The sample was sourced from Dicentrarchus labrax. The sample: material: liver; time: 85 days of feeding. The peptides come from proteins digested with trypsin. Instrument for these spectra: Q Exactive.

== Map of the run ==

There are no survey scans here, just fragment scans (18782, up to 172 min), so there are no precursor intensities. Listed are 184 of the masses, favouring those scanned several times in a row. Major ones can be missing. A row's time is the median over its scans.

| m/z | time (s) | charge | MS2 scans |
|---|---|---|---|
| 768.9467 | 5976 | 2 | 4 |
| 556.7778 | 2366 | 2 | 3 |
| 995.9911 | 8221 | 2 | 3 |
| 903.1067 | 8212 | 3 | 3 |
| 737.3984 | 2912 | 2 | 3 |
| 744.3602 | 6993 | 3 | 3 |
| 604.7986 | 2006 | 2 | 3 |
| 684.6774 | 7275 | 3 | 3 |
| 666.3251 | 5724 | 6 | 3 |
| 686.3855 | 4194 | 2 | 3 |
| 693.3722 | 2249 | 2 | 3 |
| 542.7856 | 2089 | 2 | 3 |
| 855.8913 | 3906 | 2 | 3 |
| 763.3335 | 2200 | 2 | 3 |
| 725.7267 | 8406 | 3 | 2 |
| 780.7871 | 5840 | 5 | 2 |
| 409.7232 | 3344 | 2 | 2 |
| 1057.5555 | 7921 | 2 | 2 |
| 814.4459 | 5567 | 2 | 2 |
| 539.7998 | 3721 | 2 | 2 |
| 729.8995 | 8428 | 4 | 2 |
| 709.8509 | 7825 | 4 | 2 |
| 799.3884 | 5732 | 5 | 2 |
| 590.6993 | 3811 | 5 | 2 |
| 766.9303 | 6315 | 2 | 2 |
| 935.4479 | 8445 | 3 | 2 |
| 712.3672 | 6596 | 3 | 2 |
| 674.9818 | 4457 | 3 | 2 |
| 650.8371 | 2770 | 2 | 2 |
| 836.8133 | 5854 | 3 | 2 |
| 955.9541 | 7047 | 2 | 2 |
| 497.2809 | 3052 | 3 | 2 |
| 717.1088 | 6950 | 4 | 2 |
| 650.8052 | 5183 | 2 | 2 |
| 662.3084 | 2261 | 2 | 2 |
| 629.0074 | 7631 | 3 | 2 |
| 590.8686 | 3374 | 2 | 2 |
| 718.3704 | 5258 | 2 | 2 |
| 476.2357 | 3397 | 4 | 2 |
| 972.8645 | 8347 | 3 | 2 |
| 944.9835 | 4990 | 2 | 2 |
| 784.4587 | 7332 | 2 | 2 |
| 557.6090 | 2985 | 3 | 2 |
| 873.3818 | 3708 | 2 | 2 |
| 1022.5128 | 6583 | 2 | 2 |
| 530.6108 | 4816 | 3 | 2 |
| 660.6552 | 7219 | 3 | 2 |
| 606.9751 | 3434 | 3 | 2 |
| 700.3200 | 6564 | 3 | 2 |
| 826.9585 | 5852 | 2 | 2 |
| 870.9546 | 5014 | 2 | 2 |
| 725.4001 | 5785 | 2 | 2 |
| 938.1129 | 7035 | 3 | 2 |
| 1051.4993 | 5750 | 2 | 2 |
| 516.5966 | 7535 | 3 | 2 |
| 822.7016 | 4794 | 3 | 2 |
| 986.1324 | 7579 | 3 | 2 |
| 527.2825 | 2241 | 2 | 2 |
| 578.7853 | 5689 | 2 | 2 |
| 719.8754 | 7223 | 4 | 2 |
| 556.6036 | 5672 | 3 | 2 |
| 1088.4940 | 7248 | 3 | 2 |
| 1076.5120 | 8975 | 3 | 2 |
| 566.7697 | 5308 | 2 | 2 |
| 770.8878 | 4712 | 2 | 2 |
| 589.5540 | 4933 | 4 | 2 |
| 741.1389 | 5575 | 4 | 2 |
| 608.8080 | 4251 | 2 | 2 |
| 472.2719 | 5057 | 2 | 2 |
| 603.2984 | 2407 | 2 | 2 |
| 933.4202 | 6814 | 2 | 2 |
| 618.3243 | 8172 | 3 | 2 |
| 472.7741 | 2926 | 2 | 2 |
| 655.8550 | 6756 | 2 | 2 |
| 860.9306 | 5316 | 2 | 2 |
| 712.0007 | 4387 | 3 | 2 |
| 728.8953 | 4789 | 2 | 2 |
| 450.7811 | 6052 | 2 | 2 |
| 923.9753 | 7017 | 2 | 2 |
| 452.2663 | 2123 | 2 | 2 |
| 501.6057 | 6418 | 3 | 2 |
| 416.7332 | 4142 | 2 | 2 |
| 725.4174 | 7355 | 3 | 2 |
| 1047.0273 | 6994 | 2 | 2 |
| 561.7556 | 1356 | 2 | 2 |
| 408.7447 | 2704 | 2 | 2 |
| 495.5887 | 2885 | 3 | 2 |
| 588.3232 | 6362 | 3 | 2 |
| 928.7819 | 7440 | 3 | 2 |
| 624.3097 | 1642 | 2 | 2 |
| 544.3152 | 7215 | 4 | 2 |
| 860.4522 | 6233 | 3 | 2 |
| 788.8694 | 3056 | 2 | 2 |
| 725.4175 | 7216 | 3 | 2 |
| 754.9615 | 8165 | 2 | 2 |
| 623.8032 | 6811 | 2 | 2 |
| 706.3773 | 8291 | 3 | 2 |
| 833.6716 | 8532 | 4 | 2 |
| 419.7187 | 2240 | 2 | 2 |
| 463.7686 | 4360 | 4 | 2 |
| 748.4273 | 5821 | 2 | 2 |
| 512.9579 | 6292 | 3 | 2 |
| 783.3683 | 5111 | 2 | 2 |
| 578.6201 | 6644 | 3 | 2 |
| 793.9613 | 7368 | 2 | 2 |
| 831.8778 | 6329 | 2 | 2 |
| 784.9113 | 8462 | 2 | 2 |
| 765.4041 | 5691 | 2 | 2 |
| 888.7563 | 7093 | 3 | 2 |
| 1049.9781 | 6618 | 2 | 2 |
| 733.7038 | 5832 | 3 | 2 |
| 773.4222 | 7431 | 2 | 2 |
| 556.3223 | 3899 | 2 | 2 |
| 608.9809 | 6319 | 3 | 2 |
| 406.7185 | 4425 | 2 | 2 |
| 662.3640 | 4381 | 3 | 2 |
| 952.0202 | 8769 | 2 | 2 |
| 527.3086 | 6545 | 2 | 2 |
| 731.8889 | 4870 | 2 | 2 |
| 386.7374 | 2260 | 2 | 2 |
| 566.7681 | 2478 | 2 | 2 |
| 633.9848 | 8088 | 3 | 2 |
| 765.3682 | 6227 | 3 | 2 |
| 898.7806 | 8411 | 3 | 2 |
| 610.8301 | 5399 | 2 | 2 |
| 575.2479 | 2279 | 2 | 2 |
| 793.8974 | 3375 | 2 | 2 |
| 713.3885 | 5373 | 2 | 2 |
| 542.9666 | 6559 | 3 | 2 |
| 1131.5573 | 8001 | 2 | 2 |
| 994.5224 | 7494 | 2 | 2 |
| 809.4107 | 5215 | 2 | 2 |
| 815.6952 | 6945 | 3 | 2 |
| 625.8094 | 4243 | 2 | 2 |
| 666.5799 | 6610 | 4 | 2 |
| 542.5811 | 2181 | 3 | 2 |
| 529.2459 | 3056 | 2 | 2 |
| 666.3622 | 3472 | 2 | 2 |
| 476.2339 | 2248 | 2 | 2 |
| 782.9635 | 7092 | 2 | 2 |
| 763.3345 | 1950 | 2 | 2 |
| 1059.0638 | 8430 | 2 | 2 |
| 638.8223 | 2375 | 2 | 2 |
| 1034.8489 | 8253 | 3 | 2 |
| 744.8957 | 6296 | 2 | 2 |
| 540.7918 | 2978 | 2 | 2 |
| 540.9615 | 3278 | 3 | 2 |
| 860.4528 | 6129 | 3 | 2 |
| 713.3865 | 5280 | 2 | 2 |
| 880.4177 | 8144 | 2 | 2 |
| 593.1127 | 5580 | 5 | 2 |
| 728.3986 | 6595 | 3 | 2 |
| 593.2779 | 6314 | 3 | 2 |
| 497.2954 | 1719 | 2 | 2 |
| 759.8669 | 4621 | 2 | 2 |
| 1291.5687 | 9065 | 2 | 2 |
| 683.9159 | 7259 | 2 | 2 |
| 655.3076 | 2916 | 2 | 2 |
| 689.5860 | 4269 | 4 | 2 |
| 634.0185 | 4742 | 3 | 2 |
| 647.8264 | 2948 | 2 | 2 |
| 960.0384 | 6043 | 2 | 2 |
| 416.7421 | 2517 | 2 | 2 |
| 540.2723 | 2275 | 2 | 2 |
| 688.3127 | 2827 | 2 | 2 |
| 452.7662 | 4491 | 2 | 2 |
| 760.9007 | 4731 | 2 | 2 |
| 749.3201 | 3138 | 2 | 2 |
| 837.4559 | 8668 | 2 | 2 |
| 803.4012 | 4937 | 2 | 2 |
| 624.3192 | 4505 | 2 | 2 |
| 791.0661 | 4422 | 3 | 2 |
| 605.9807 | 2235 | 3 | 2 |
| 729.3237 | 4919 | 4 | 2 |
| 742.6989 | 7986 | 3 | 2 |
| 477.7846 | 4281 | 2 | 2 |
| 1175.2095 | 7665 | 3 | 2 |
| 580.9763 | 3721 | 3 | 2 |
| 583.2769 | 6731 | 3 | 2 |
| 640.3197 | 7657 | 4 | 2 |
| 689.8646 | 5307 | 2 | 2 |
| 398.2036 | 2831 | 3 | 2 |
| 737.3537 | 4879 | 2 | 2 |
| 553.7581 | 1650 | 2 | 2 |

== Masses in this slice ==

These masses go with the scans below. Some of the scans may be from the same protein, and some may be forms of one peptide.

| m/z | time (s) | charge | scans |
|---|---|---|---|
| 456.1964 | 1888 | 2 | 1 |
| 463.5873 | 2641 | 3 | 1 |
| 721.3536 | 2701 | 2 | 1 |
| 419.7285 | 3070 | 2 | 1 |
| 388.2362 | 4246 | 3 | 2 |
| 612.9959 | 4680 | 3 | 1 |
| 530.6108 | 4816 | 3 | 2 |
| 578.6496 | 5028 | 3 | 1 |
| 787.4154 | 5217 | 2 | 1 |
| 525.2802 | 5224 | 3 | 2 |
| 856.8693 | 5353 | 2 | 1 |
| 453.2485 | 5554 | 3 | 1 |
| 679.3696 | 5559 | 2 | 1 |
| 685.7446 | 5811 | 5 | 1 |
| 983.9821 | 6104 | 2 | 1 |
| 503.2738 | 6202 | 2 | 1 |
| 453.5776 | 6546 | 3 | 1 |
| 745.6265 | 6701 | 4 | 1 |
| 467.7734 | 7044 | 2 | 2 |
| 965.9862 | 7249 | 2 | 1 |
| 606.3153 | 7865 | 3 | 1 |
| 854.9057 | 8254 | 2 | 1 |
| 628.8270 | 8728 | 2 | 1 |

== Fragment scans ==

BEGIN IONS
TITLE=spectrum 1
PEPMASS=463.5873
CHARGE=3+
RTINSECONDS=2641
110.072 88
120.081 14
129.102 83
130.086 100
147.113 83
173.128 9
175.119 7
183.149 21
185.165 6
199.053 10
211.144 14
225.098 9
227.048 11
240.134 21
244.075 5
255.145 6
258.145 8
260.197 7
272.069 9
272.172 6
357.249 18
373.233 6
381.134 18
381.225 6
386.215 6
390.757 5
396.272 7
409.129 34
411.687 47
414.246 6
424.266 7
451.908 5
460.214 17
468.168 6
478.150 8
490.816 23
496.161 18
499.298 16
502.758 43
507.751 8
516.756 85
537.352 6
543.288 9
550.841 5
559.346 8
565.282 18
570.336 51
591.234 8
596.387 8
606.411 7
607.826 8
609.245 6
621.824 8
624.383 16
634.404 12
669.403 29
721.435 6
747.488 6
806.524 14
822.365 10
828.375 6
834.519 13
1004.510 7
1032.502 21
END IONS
ID: C(+57.02)Q(-17.03)HSLGRPLPLK
P(correct): 75%
Alternative assignments: anything else (25%)
Protein: phosphoenolpyruvate carboxykinase (GTP) (pck2, A0A8C4DW15), if the peptide is right
Peak annotations:
imm. H 110.07
y1-H2O 129.10
y1-NH3 130.09
y1 147.11
internal PL-CO 183.15
internal PL 211.14
internal HS 225.10
internal SLG-H2O 240.13
a2 244.08
internal SLG 258.15
y2 260.20
b2 272.07
y3 357.25
y10^3 373.23
a3 381.13
y7^2 390.76
b3 409.13
b7^2 411.69
internal SLGR 414.25
internal LGRP 424.27
b8^2 460.21
a4 468.17
b4-H2O 478.15
y9^2 490.82
b4 496.16
b9-H2O^2 507.75
b9^2 516.76
y10^2 559.35
b10^2 565.28
b5-H2O 591.23
b5 609.25
b11^2 621.82
b7 822.37
a9 1004.51
b9 1032.50

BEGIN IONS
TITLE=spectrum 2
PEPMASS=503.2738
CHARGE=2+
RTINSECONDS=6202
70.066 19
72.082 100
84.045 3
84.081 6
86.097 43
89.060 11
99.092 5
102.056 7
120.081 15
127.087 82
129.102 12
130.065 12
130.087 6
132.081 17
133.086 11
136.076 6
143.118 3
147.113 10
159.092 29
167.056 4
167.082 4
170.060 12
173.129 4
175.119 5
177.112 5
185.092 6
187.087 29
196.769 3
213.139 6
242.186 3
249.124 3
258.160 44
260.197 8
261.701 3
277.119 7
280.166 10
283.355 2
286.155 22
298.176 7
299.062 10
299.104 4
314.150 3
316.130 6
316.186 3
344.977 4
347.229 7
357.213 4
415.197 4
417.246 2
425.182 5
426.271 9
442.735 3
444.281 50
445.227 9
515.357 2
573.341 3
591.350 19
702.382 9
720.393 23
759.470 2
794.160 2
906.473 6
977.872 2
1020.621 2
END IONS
ID: VWEFPSLK
P(correct): 99%
Alternative assignments: nothing close
Protein: Prolactin regulatory element binding (preb, A0A8C4NTS5)
Peak annotations:
imm. P 70.07
imm. V 72.08
imm. E-H2O 84.05
imm. K-NH3 84.08
imm. L/I 86.10
imm. E 102.06
imm. F 120.08
y1-H2O 129.10
y1-NH3 130.09
y1 147.11
imm. W 159.09
internal PS-H2O 167.08
internal PS 185.09
y2-H2O 242.19
internal EF-CO 249.12
a2 258.16
y2 260.20
internal EF 277.12
internal PSL-H2O 280.17
b2 286.16
internal PSL 298.18
internal WE 316.13
y3 347.23
b3 415.20
y4-H2O 426.27
y4 444.28
y7-NH3^2 445.23
y5-H2O 573.34
y5 591.35
y6-H2O 702.38
y6 720.39
y7 906.47

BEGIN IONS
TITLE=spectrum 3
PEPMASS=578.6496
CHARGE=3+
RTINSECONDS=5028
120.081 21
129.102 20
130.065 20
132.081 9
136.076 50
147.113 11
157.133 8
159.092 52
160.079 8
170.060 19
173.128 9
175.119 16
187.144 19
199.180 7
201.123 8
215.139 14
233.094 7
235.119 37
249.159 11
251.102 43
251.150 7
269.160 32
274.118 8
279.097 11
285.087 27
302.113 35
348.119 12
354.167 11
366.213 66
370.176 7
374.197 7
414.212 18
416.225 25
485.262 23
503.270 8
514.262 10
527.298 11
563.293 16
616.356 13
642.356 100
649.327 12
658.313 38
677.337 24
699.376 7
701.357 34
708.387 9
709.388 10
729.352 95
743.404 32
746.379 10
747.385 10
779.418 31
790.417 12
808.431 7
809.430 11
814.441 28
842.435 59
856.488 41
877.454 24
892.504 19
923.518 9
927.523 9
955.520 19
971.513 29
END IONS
ID: RLEDSGAILYLHPHL
P(correct): 99%
Alternative assignments: nothing close
Protein: CMP-N-acetylneuraminate-beta-galactosamide-alpha-2,3-sialyltransferase 4 (st3gal4, A0A8C4GNI2)
Peak annotations:
imm. Y 136.08
y2-H2O 251.15
y2 269.16
y3 366.21
internal YLH 414.21
y4-H2O 485.26
y4 503.27
b4 514.26
internal LYLH 527.30
y5 616.36
b6 658.31
a7 701.36
b7 729.35
y6 779.42
a8 814.44
b8 842.44
y7 892.50
a9 927.52
b9 955.52

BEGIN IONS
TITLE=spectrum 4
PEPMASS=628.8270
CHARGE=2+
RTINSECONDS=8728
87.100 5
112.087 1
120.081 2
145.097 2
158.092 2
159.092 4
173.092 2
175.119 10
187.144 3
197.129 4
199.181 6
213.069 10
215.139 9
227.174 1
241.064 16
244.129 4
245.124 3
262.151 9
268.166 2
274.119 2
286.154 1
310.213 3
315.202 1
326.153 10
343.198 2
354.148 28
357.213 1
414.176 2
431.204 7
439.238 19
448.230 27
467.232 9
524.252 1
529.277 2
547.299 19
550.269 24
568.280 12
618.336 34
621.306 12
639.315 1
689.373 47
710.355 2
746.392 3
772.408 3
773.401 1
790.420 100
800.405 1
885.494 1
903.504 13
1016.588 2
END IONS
ID: C(+39.99)PIITAAVWSR
P(correct): 75%
Alternative assignments: anything else (25%)
Protein: 2-oxo-4-hydroxy-4-carboxy-5-ureidoimidazoline decarboxylase (PRHOXNB, E6ZIS3), if the peptide is right
Peak annotations:
imm. R-NH3 112.09
internal TA-CO 145.10
y1-NH3 158.09
imm. W 159.09
internal TA 173.09
y1 175.12
internal IT-CO 187.14
internal IT-H2O 197.13
internal II-CO 199.18
a2 213.07
internal IT 215.14
internal II 227.17
b2 241.06
internal TAA 244.13
y2-NH3 245.12
y2 262.15
internal WS 274.12
internal VW 286.15
a3 326.15
internal TAAV 343.20
b3 354.15
internal ITAA 357.21
y3-NH3 431.20
a4 439.24
y3 448.23
b4 467.23
y4 547.30
b5-H2O 550.27
b5 568.28
y5 618.34
b6-H2O 621.31
b6 639.32
y6 689.37
b7 710.36
y7-H2O 772.41
y7-NH3 773.40
y7 790.42
y8-H2O 885.49
y8 903.50
y9 1016.59

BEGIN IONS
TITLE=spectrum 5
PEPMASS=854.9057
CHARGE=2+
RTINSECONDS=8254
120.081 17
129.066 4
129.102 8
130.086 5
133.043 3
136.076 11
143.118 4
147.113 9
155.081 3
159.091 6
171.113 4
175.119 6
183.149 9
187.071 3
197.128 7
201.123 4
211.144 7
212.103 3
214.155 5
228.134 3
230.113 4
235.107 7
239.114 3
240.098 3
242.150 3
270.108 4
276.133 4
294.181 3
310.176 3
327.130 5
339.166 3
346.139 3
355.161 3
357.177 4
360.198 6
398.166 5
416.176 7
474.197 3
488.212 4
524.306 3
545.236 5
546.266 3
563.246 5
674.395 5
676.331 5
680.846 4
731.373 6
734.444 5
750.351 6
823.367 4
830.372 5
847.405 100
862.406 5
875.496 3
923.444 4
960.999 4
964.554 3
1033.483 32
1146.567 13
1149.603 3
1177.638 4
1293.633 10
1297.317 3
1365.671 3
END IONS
ID: DATGAFLWPGFGENAR
P(correct): 99%
Alternative assignments: nothing close
Protein: phosphoenolpyruvate carboxykinase (GTP) (pck2, A0A8C4DW15)
Peak annotations:
imm. F 120.08
internal GA 129.07
internal PG 155.08
imm. W 159.09
y1 175.12
b2 187.07
internal ATG-H2O 212.10
internal ATG 230.11
b3-H2O 270.11
internal GAF 276.13
b4-H2O 327.13
y3 360.20
b5-H2O 398.17
b5 416.18
internal PGFGE 488.21
b6-H2O 545.24
y5 546.27
b6 563.25
b7 676.33
y7 750.35
y8-NH3 830.37
y8 847.41
b8 862.41
y9 1033.48
y10 1146.57
y11 1293.63

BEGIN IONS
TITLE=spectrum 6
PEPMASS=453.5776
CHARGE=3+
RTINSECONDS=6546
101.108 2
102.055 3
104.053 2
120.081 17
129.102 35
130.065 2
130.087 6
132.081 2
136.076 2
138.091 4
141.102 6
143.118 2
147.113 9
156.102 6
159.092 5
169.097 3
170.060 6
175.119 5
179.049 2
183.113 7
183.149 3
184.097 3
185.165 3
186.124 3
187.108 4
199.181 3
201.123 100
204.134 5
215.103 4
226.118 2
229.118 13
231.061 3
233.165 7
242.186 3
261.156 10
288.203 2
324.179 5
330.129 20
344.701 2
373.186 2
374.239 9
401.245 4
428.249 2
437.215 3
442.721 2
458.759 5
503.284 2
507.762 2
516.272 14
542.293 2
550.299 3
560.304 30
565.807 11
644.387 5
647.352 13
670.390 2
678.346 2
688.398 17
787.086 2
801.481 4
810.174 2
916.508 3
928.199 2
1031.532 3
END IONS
ID: DLVDN(+0.98)LKGELGGK
P(correct): 99%
Alternative assignments: nothing close
Protein: Annexin (anxa5b, A0A8C4I3G3)
Peak annotations:
imm. K 101.11
imm. E 102.06
y1-H2O 129.10
y1-NH3 130.09
y1 147.11
y2-H2O 186.12
y2-NH3 187.11
a2 201.12
y2 204.13
internal VD 215.10
b2 229.12
internal DN(+0.98) 231.06
internal LK 242.19
y3 261.16
internal VDN(+0.98) 330.13
y7^2 344.70
y4 374.24
y8^2 401.25
internal LKGE 428.25
y9^2 458.76
y5 503.28
y10-NH3^2 507.76
y10^2 516.27
y6-H2O 542.29
y6 560.30
y11^2 565.81
y7-H2O 670.39
y7 688.40
y8 801.48
y9 916.51
y10 1031.53

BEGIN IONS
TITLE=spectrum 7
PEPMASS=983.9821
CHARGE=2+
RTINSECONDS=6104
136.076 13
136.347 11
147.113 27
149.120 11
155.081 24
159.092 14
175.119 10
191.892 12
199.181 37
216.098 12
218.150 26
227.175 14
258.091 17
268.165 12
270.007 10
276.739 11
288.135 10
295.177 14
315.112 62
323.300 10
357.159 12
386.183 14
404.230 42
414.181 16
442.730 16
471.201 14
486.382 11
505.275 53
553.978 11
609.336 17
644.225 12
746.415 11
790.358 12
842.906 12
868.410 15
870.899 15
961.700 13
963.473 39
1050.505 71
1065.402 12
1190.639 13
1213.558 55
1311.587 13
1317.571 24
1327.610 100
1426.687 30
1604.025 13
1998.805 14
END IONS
ID: LLGPC(+57.02)VNYSGC(+57.02)QITWAK
P(correct): 99%
Alternative assignments: nothing close
Protein: Signal transducer and activator of transcription (stat3, A0A8C4HUC6)
Peak annotations:
imm. Y 136.08
y1 147.11
internal GP 155.08
imm. W 159.09
a2 199.18
y2 218.15
b2 227.18
internal PC(+57.02) 258.09
internal LGP 268.17
internal TW 288.14
internal GPC(+57.02) 315.11
internal PC(+57.02)V 357.16
y3 404.23
internal GPC(+57.02)V 414.18
internal PC(+57.02)VN 471.20
y4 505.28
y6 746.42
y15^2 870.90
y8 963.47
y9 1050.51
y10 1213.56
y11 1327.61
y12 1426.69

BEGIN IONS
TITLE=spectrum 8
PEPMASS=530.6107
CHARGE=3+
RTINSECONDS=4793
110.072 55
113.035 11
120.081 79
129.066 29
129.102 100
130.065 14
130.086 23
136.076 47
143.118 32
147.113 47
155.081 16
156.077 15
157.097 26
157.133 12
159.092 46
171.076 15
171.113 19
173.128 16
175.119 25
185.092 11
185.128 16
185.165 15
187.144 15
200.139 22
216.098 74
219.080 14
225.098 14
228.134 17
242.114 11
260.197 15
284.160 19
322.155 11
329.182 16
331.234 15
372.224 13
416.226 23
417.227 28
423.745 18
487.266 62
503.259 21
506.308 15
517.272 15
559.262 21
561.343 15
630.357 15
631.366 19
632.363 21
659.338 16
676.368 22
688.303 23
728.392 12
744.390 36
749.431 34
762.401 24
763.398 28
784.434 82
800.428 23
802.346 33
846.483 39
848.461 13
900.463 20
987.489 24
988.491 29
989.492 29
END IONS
ID: TNLAMM(+15.99)KPSLPGWK
P(correct): 45%
Alternative assignments: TNLAM(+15.99)MKPSLPGWK (45%)
Same sequence; the site is what is uncertain.
Protein: phosphoenolpyruvate carboxykinase (GTP) (pck2, A0A8C4DW15)
Peak annotations (best match):
y1-H2O 129.10
y1-NH3 130.09
y1 147.11
imm. W 159.09
b2 216.10
b3 329.18
y4 487.27
y7 784.43

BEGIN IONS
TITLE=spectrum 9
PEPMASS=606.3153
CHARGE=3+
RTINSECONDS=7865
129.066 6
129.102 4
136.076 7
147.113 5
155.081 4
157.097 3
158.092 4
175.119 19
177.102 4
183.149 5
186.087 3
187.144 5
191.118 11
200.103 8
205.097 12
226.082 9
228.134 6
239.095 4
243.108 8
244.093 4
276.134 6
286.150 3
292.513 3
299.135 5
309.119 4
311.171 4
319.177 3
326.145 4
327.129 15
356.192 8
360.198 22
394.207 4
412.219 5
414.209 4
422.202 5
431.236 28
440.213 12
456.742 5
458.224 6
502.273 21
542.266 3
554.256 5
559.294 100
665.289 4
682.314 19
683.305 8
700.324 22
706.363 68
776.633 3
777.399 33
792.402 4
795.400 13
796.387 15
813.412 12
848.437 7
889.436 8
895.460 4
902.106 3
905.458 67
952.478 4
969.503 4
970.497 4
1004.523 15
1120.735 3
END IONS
ID: ENTINQLVGAAFGAAGQR
P(correct): 50%
Alternative assignments: ENTLNQLVGAAFGAAGQR (50%)
I/L variants: identical fragment masses.
Protein: Methylmalonate-semialdehyde/malonate-semialdehyde dehydrogenase [acylating], mitochondrial (A0A8C4EXU7)
Peak annotations (best match):
internal GA 129.07
internal VG-CO 129.10
internal VG 157.10
y1-NH3 158.09
y1 175.12
internal FG-CO 177.10
internal GQ 186.09
internal GAA 200.10
internal FG 205.10
b2-H2O 226.08
internal IN 228.13
internal NQ 243.11
b2 244.09
internal AFG 276.13
y2-NH3 286.15
b3-H2O 327.13
internal INQ 356.19
y3 360.20
y4-NH3 414.21
y4 431.24
b4-H2O 440.21
b4 458.22
y5 502.27
y6-NH3 542.27
b5-H2O 554.26
y6 559.29
b6-H2O 682.31
b6-NH3 683.31
b6 700.32
y7 706.36
y8 777.40
b7-H2O 795.40
b7-NH3 796.39
b7 813.41
y9 848.44
b8-NH3 895.46
y10 905.46
b9-NH3 952.48
b9 969.50
y11 1004.52

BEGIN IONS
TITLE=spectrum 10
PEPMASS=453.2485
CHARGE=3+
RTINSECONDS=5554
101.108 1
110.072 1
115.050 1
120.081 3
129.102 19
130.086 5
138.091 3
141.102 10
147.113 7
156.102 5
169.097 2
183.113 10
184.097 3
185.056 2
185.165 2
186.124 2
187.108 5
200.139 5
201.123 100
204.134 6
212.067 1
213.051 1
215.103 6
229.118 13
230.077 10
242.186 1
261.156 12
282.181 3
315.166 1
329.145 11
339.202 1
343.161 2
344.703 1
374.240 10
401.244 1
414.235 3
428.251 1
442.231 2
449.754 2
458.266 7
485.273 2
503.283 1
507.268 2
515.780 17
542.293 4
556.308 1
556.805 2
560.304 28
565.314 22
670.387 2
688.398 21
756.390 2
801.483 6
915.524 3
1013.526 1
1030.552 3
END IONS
Relative to scan 6, the neutral mass is about 0.99 Da lighter. Recurring here: scan 6's y3, y4, y5, y6, y7, y7^2, y8 and y8^2. Shifted by that mass, divided by the ion's charge: that scan's y9 to 915.52, y9^2 to 458.27, y10 to 1030.55, y10^2 to 515.78, y11^2 to 565.31.
ID: DLVDNLKGELGGK
P(correct): 99%
Alternative assignments: nothing close
Protein: Annexin (anxa5b, A0A8C4I3G3)
Peak annotations:
imm. K 101.11
internal GG 115.05
y1-H2O 129.10
y1-NH3 130.09
y1 147.11
y2-H2O 186.12
y2-NH3 187.11
a2 201.12
y2 204.13
internal VD 215.10
b2 229.12
internal DN 230.08
internal LK 242.19
y3 261.16
internal KGE 315.17
internal VDN 329.15
internal DNL 343.16
y7^2 344.70
y4 374.24
y8^2 401.24
internal LKGE 428.25
internal LVDN 442.23
y9-NH3^2 449.75
y9^2 458.27
y5-H2O 485.27
y5 503.28
y10-NH3^2 507.27
y10^2 515.78
y6-H2O 542.29
y11-H2O^2 556.31
y11-NH3^2 556.81
y6 560.30
y11^2 565.31
y7-H2O 670.39
y7 688.40
y8 801.48
y9 915.52
y10-NH3 1013.53
y10 1030.55

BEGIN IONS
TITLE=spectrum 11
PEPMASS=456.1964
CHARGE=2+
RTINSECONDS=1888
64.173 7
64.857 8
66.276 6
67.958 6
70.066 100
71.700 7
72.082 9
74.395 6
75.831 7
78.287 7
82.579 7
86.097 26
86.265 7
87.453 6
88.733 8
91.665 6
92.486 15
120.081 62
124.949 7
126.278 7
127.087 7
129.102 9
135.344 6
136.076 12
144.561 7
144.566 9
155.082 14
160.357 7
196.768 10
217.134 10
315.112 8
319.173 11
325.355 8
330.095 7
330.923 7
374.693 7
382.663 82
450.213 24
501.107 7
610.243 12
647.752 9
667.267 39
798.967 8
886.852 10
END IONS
ID: FPGC(+57.02)MSGR
P(correct): 99%
Alternative assignments: nothing close
Protein: phosphoenolpyruvate carboxykinase (GTP) (pck2, A0A8C4DW15)
Peak annotations:
imm. P 70.07
imm. F 120.08
internal PG-CO 127.09
internal PG 155.08
a2 217.13
internal PGC(+57.02) 315.11
y3 319.17
y7^2 382.66
y4 450.21
y5 610.24
y6 667.27

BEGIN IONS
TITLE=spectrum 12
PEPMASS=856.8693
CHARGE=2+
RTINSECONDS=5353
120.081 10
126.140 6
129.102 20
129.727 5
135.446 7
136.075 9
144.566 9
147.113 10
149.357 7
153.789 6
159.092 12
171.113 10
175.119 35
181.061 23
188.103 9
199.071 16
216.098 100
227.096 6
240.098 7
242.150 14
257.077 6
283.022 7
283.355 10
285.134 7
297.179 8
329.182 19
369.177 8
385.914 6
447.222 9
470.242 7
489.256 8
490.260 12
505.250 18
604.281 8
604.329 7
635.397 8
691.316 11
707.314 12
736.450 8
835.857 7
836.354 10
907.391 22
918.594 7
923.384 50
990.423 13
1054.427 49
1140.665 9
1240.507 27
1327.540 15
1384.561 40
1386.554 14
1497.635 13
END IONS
ID: SQLGSWM(+15.99)SESDWQR
P(correct): 85%
Alternative assignments: SQLGSWMSESDW(+15.99)QR (15%)
Same sequence; the site is what is uncertain.
Protein: phosphoenolpyruvate carboxykinase (GTP) (pck2, A0A8C4DW15)
Peak annotations (best match):
imm. W 159.09
internal LG 171.11
y1 175.12
a2 188.10
b2-NH3 199.07
b2 216.10
internal QL 242.15
b3 329.18
b4-NH3 369.18
y3 489.26
y4 604.28
y5 691.32
y7 907.39
y8-CH4SO 990.42
y8 1054.43
y9 1240.51
y10 1327.54
y11 1384.56
y12 1497.64

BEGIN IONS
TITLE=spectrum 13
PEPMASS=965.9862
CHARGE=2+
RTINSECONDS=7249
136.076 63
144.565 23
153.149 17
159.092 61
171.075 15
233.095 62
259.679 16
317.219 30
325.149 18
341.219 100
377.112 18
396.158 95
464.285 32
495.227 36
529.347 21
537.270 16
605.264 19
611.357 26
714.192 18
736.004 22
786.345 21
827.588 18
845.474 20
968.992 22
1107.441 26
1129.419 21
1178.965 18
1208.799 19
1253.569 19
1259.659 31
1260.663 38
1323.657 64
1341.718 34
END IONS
ID: TMYVIPFSM(+15.99)GPVGSTLSK
P(correct): 90%
Alternative assignments: nothing close
Protein: phosphoenolpyruvate carboxykinase (GTP) (pck2, A0A8C4DW15)
Peak annotations:
imm. Y 136.08
b2 233.10
b3 396.16
b4 495.23
y9 845.47
y13-CH4SO 1259.66
y13-CH4SO M+1 1260.66
y13 1323.66

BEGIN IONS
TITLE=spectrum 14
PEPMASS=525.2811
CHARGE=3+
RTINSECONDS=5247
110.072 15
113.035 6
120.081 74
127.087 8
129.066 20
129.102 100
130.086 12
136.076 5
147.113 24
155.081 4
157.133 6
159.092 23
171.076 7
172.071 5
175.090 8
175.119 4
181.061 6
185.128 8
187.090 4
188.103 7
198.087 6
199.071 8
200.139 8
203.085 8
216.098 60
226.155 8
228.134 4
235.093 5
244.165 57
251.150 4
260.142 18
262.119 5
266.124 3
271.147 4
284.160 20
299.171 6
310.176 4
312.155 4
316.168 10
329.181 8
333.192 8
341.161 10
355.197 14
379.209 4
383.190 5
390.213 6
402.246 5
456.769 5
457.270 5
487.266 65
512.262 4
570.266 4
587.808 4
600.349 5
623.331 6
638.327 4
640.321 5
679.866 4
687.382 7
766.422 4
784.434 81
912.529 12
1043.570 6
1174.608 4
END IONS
ID: TNLAMMKPSLPGWK
P(correct): 99%
Alternative assignments: nothing close
Protein: phosphoenolpyruvate carboxykinase (GTP) (pck2, A0A8C4DW15)
Peak annotations:
internal PG-CO 127.09
y1-H2O 129.10
y1-NH3 130.09
y1 147.11
internal PG 155.08
internal LA-CO 157.13
imm. W 159.09
internal AM-CO 175.09
internal LA 185.13
a2 188.10
b2-H2O 198.09
b2-NH3 199.07
internal NL-CO 200.14
internal AM 203.09
b2 216.10
internal KP 226.16
internal NL 228.13
internal MK 260.14
internal NLA 299.17
b3-NH3 312.16
y2-NH3 316.17
b3 329.18
y2 333.19
internal PGW 341.16
internal SLPG 355.20
b4-NH3 383.19
y3 390.21
y8^2 456.77
y8^2 M+1 457.27
y4 487.27
y10^2 587.81
y5 600.35
y11^2 623.33
internal PSLPGW 638.33
y12^2 679.87
y6 687.38
y7-H2O 766.42
y7 784.43
y8 912.53
y9 1043.57
y10 1174.61

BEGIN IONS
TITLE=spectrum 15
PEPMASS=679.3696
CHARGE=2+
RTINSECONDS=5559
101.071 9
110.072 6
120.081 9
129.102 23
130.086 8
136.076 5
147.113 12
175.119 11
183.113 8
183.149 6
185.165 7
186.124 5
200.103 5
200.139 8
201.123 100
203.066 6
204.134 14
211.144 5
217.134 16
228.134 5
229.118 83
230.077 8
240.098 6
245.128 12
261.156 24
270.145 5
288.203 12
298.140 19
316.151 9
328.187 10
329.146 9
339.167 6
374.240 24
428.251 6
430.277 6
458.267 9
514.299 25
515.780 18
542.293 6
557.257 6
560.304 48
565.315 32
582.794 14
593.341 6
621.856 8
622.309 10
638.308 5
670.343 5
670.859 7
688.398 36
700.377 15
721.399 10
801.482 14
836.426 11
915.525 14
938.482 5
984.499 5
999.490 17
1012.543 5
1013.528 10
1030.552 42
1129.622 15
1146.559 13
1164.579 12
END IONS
The same neutral mass as scan 10, at another charge and at about the same time. Shared peaks include scan 10's y6, y7, y8, y9, y9^2, y10, y10^2 and y11^2.
ID: DLVDNLKGELGGK
P(correct): 99%
Alternative assignments: nothing close
Protein: Annexin (anxa5b, A0A8C4I3G3)
Peak annotations:
y1-H2O 129.10
y1-NH3 130.09
y1 147.11
y2-H2O 186.12
internal NL-CO 200.14
a2 201.12
y2 204.13
internal NL 228.13
b2 229.12
internal DN 230.08
y3 261.16
b3 328.19
internal VDN 329.15
y4 374.24
internal LKGE 428.25
y9^2 458.27
y10^2 515.78
y6-H2O 542.29
b5 557.26
y6 560.30
y11^2 565.32
y12^2 621.86
b6 670.34
precursor-NH3^2 670.86
y7 688.40
y8 801.48
y9 915.53
b9 984.50
y10-H2O 1012.54
y10-NH3 1013.53
y10 1030.55
y11 1129.62

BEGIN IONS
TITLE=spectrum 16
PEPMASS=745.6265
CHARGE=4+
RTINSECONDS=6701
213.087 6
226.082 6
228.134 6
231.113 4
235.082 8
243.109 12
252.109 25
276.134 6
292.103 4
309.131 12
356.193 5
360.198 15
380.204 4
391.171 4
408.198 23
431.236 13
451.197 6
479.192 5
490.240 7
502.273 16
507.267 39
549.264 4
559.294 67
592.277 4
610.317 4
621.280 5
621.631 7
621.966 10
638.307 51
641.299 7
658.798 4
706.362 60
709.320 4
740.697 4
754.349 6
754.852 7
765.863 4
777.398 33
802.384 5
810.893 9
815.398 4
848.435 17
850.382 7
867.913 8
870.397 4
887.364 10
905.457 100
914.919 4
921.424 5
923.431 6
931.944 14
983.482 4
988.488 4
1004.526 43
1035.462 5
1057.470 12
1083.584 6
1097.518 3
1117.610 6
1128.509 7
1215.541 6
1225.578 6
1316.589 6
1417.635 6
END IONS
ID: NHGVVMPDANKENTINQLVGAAFGAAGQR
P(correct): 50%
Alternative assignments: NHGVVMPDANKENTLNQLVGAAFGAAGQR (50%)
I/L variants: identical fragment masses.
Protein: Methylmalonate-semialdehyde/malonate-semialdehyde dehydrogenase [acylating], mitochondrial (A0A8C4EXU7)
Peak annotations (best match):
internal PD 213.09
internal IN 228.13
b2-NH3 235.08
internal NQ 243.11
b2 252.11
internal AFG 276.13
b3-NH3 292.10
b3 309.13
internal INQ 356.19
y3 360.20
a4 380.20
b4-NH3 391.17
b4 408.20
y4 431.24
b5-NH3 490.24
y5 502.27
b5 507.27
y6 559.29
b6-NH3 621.28
b17^3 621.63
b17^3 M+1 621.97
b6 638.31
y7 706.36
b14^2 754.35
b14^2 M+1 754.85
y8 777.40
b15-NH3^2 802.38
b15^2 810.89
y9 848.44
b8 850.38
b16^2 867.91
y10 905.46
b9 921.42
b17-NH3^2 923.43
b17^2 931.94
b18^2 988.49
y11 1004.53
b10 1035.46
y12 1117.61

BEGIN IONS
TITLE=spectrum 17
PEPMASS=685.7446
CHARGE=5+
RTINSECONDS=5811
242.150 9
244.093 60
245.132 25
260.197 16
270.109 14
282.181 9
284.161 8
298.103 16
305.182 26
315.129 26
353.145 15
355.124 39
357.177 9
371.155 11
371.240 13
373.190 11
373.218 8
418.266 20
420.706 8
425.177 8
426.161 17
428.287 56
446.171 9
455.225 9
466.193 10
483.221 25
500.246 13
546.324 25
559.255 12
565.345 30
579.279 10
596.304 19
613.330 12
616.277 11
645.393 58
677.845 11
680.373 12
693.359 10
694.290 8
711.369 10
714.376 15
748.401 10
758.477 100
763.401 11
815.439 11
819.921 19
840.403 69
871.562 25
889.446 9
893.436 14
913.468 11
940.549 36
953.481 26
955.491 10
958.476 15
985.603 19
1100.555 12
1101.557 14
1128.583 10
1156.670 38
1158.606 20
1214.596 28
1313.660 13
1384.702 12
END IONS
ID: MLQDAGAPDGTLNIIHGQHAAVNFIC(+57.02)DHPAIK
P(correct): 99%
Alternative assignments: nothing close
Protein: a variant or close relative of Methylmalonate-semialdehyde/malonate-semialdehyde dehydrogenase [acylating], mitochondrial (A0A8C4EXU7)
Peak annotations:
internal AAV 242.15
internal DAG 244.09
b2 245.13
y2 260.20
internal PDG 270.11
internal PAI 282.18
internal QDA 315.13
internal LQD 357.18
internal PDGT 371.16
b3 373.19
y7^2 420.71
y4 428.29
b5 559.26
y5 565.35
b6 616.28
y6 680.37
y19^3 714.38
y7 840.40
y16^2 889.45
y25^3 913.47
y8 953.48
y9 1100.56
y9 M+1 1101.56
y10 1214.60
y11 1313.66
y12 1384.70

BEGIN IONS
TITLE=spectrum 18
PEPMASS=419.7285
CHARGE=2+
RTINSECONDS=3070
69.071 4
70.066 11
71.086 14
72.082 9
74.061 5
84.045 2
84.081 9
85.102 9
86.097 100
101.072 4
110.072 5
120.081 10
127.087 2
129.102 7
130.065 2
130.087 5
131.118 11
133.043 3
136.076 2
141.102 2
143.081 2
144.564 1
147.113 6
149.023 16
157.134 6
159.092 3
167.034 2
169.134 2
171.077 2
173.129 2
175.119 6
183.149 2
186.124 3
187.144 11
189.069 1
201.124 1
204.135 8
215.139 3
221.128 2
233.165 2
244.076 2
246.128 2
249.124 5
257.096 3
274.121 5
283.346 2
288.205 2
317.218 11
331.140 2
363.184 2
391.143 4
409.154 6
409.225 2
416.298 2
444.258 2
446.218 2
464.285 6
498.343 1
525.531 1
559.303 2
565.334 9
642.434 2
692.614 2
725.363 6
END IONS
ID: IC(+57.02)TFLGK
P(correct): 99%
Alternative assignments: nothing close
Protein: Sulfotransferase (sult3st1, A0A8C4E6I1)
Peak annotations:
imm. T 74.06
imm. K-NH3 84.08
imm. L/I 86.10
imm. F 120.08
y1-H2O 129.10
y1-NH3 130.09
imm. C(cam) 133.04
y1 147.11
y2-H2O 186.12
y2 204.14
internal TF-CO 221.13
a2 246.13
internal TF 249.12
b2 274.12
y3 317.22
y6^2 363.18
internal C(+57.02)TF-H2O 391.14
internal C(+57.02)TF 409.15
y4 464.29
y5 565.33
y6 725.36

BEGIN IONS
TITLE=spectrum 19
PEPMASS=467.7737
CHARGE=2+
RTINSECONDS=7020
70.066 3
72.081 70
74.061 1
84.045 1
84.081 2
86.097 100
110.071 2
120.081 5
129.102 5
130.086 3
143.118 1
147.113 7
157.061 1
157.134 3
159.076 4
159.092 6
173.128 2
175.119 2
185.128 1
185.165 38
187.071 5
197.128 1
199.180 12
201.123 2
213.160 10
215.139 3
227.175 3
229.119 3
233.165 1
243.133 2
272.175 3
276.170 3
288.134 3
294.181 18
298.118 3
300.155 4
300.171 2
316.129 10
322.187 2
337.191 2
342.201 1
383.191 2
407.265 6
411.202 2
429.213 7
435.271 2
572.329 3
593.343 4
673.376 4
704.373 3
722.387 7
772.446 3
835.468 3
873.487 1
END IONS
ID: VLEWIFK
P(correct): 99%
Alternative assignments: nothing close
Protein: phosphoenolpyruvate carboxykinase (GTP) (pck2, A0A8C4DW15)
Peak annotations:
imm. V 72.08
imm. E-H2O 84.05
imm. K-NH3 84.08
imm. L/I 86.10
imm. F 120.08
y1-H2O 129.10
y1-NH3 130.09
y1 147.11
imm. W 159.09
a2 185.17
b2 213.16
internal LE-CO 215.14
internal LE 243.13
internal WI-CO 272.18
y2-H2O 276.17
internal EW-CO 288.13
y2 294.18
internal EW-H2O 298.12
internal WI 300.17
internal EW 316.13
b3 342.20
y3 407.27
internal LEW-H2O 411.20
internal LEW 429.21
y4 593.34
y5-H2O 704.37
y5 722.39
y6 835.47

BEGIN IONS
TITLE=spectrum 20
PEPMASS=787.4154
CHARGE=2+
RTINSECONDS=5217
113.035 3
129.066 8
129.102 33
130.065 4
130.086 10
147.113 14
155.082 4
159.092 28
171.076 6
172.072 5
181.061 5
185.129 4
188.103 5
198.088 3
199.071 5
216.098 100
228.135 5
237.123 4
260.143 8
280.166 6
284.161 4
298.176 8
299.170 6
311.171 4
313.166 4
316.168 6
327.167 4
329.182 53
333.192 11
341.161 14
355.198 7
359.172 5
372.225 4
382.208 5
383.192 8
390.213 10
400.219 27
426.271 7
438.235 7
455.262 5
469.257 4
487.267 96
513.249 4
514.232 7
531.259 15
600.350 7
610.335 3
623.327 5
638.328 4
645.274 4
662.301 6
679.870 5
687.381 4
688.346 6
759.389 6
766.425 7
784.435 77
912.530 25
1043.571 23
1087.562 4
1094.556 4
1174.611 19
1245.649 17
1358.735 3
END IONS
Same neutral mass as scan 14, at another charge. The peaks in common include that scan's y5, y6, y7, y8, y9, y10, y11^2 and y12^2.
ID: TNLAMMKPSLPGWK
P(correct): 99%
Alternative assignments: nothing close
Protein: phosphoenolpyruvate carboxykinase (GTP) (pck2, A0A8C4DW15)
Peak annotations:
y1-H2O 129.10
y1-NH3 130.09
y1 147.11
internal PG 155.08
imm. W 159.09
internal LA 185.13
a2 188.10
b2-H2O 198.09
b2-NH3 199.07
b2 216.10
internal NL 228.14
internal MK 260.14
internal PSL-H2O 280.17
internal PSL 298.18
internal NLA 299.17
b3-H2O 311.17
y2-NH3 316.17
b3 329.18
y2 333.19
internal PGW 341.16
internal SLPG 355.20
a4 372.23
b4-H2O 382.21
b4-NH3 383.19
y3 390.21
b4 400.22
internal KPSL 426.27
y4-H2O 469.26
y4 487.27
b5-H2O 513.25
b5-NH3 514.23
b5 531.26
y5 600.35
y11^2 623.33
internal PSLPGW 638.33
b6-NH3 645.27
b6 662.30
y12^2 679.87
y6 687.38
y7-H2O 766.43
y7 784.44
y8 912.53
y9 1043.57
b10 1087.56
y10 1174.61
y11 1245.65
y12 1358.74

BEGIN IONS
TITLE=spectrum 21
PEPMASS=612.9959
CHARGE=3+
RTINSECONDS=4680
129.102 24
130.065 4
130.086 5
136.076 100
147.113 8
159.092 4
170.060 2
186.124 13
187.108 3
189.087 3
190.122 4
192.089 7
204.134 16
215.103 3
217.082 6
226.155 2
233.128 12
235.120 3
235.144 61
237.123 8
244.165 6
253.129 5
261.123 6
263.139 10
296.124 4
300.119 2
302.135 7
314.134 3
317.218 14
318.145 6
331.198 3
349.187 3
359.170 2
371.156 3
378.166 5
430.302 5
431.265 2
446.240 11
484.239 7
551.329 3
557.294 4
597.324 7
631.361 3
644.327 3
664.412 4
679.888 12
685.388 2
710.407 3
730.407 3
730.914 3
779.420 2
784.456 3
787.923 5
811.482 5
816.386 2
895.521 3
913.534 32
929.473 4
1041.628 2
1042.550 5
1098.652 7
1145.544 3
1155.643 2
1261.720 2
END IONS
ID: YVDTPYGKPSDALILGK
P(correct): 99%
Alternative assignments: nothing close
Protein: Purine nucleoside phosphorylase (A0A8C4EDW4)
Peak annotations:
y1-H2O 129.10
y1-NH3 130.09
imm. Y 136.08
y1 147.11
y2-H2O 186.12
y2-NH3 187.11
internal DT-CO 189.09
y2 204.13
internal VD 215.10
internal DT 217.08
internal KP 226.16
internal PY-CO 233.13
a2 235.14
internal PY 261.12
b2 263.14
internal DTP-H2O 296.12
internal PSD 300.12
internal DTP 314.13
y3 317.22
internal PYG 318.15
internal YGK 349.19
internal PSDA 371.16
b3 378.17
y4 430.30
internal PYGK 446.24
internal PSDAL 484.24
internal PSDALI 597.32
y12^2 631.36
y13^2 679.89
y14^2 730.41
y14^2 M+1 730.91
y15^2 787.92
y9-H2O 895.52
y9 913.53
y10 1041.63
y11 1098.65
y12 1261.72

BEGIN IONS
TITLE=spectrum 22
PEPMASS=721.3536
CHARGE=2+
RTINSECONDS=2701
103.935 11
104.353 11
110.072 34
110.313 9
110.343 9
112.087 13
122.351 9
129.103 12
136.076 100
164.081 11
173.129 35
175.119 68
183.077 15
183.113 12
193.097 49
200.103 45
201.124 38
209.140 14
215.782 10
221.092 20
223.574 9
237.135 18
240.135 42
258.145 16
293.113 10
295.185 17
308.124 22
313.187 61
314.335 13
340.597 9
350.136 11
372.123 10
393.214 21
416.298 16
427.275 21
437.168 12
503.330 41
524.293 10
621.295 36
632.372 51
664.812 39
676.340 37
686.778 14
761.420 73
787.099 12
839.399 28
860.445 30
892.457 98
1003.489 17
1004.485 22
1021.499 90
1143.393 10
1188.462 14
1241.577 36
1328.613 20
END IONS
ID: LSGYEMEESIKR
P(correct): 99%
Alternative assignments: nothing close
Protein: Annexin (anxa5b, A0A8C4I3G3)
Peak annotations:
imm. R-NH3 112.09
imm. Y 136.08
a2 173.13
y1 175.12
b2-H2O 183.11
internal GY-CO 193.10
b2 201.12
internal GY 221.09
b3-H2O 240.14
b3 258.15
internal YE 293.11
internal SGY 308.12
internal GYE 350.14
y3 416.30
internal SGYE 437.17
y4 503.33
y10^2 621.30
y5 632.37
y11^2 664.81
y6 761.42
y7 892.46
y8-H2O 1003.49
y8 1021.50
y10 1241.58
y11 1328.61

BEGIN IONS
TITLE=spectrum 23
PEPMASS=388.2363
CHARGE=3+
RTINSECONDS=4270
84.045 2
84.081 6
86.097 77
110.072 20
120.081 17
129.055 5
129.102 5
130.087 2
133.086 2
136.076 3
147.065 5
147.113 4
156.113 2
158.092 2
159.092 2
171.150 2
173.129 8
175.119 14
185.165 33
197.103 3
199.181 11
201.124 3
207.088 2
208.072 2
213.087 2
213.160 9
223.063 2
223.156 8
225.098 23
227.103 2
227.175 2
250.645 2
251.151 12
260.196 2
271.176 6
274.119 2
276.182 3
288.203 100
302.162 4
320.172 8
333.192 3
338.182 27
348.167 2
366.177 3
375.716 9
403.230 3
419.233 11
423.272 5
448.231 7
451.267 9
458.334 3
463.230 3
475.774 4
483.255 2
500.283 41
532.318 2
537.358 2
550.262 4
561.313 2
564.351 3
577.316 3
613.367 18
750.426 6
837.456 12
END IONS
ID: VLISHLPDLR
P(correct): 99%
Alternative assignments: nothing close
Protein: phosphoenolpyruvate carboxykinase (GTP) (pck2, A0A8C4DW15)
Peak annotations:
imm. L/I 86.10
imm. H 110.07
y1-NH3 158.09
internal IS-CO 173.13
y1 175.12
a2 185.17
internal SH-CO 197.10
internal LI-CO 199.18
internal IS 201.12
internal SH-H2O 207.09
internal PD 213.09
b2 213.16
internal HL-CO 223.16
internal SH 225.10
internal LI 227.18
y4^2 250.65
internal HL 251.15
y2-NH3 271.18
y2 288.20
internal ISH-H2O 320.17
internal ISH 338.18
y6^2 375.72
y3 403.23
y7^2 419.23
internal LISH 451.27
internal HLPD 463.23
y8^2 475.77
y4-NH3 483.26
y4 500.28
y9^2 532.32
y5 613.37
y6 750.43
y7 837.46

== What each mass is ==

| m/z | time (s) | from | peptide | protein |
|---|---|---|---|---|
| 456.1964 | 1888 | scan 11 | FPGC(+57.02)MSGR | pck2 |
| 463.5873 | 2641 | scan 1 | C(+57.02)Q(-17.03)HSLGRPLPLK (uncertain) | pck2, if the peptide is right |
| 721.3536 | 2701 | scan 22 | LSGYEMEESIKR | anxa5b |
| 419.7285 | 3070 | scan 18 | IC(+57.02)TFLGK | sult3st1 |
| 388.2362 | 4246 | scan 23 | VLISHLPDLR | pck2 |
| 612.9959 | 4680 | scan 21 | YVDTPYGKPSDALILGK | Purine nucleoside phosphorylase (A0A8C4EDW4) |
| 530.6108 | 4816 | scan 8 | TNLAMM(+15.99)KPSLPGWK (site uncertain) | pck2 |
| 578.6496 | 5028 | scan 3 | RLEDSGAILYLHPHL | st3gal4 |
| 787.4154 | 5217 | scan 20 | TNLAMMKPSLPGWK | pck2 |
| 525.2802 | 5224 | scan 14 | TNLAMMKPSLPGWK | pck2 |
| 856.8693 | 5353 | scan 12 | SQLGSWM(+15.99)SESDWQR (site uncertain) | pck2 |
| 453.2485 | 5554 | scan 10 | DLVDNLKGELGGK | anxa5b |
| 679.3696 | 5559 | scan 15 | DLVDNLKGELGGK | anxa5b |
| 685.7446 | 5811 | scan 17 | MLQDAGAPDGTLNIIHGQHAAVNFIC(+57.02)DHPAIK | a variant or close relative of Methylmalonate-semialdehyde/malonate-semialdehyde dehydrogenase [acylating], mitochondrial (A0A8C4EXU7) |
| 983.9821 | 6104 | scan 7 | LLGPC(+57.02)VNYSGC(+57.02)QITWAK | stat3 |
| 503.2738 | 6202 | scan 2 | VWEFPSLK | preb |
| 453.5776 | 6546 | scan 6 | DLVDN(+0.98)LKGELGGK | anxa5b |
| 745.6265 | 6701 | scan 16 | NHGVVMPDANKENTINQLVGAAFGAAGQR (I or L uncertain) | Methylmalonate-semialdehyde/malonate-semialdehyde dehydrogenase [acylating], mitochondrial (A0A8C4EXU7) |
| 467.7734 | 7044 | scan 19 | VLEWIFK | pck2 |
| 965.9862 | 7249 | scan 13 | TMYVIPFSM(+15.99)GPVGSTLSK | pck2 |
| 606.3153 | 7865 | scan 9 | ENTINQLVGAAFGAAGQR (I or L uncertain) | Methylmalonate-semialdehyde/malonate-semialdehyde dehydrogenase [acylating], mitochondrial (A0A8C4EXU7) |
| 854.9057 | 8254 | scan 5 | DATGAFLWPGFGENAR | pck2 |
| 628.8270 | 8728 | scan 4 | C(+39.99)PIITAAVWSR (uncertain) | PRHOXNB, if the peptide is right |

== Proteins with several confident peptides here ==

- Scans 5, 8, 11, 12, 13, 14, 19, 20 and 23: 7 peptides of phosphoenolpyruvate carboxykinase (GTP) (pck2, A0A8C4DW15). These scans cover residues 140-153, 159-184, 247-256, 321-334 and 550-572 of its 655 residues. Scan 1 may belong here too.
- Scans 6, 10, 15 and 22: 2 peptides of Annexin (anxa5b, A0A8C4I3G3). These scans cover residues 62-74 and 212-223 of its 317 residues.
- Scans 9, 16 and 17: 3 peptides of Methylmalonate-semialdehyde/malonate-semialdehyde dehydrogenase [acylating], mitochondrial (A0A8C4EXU7) or of its close relatives.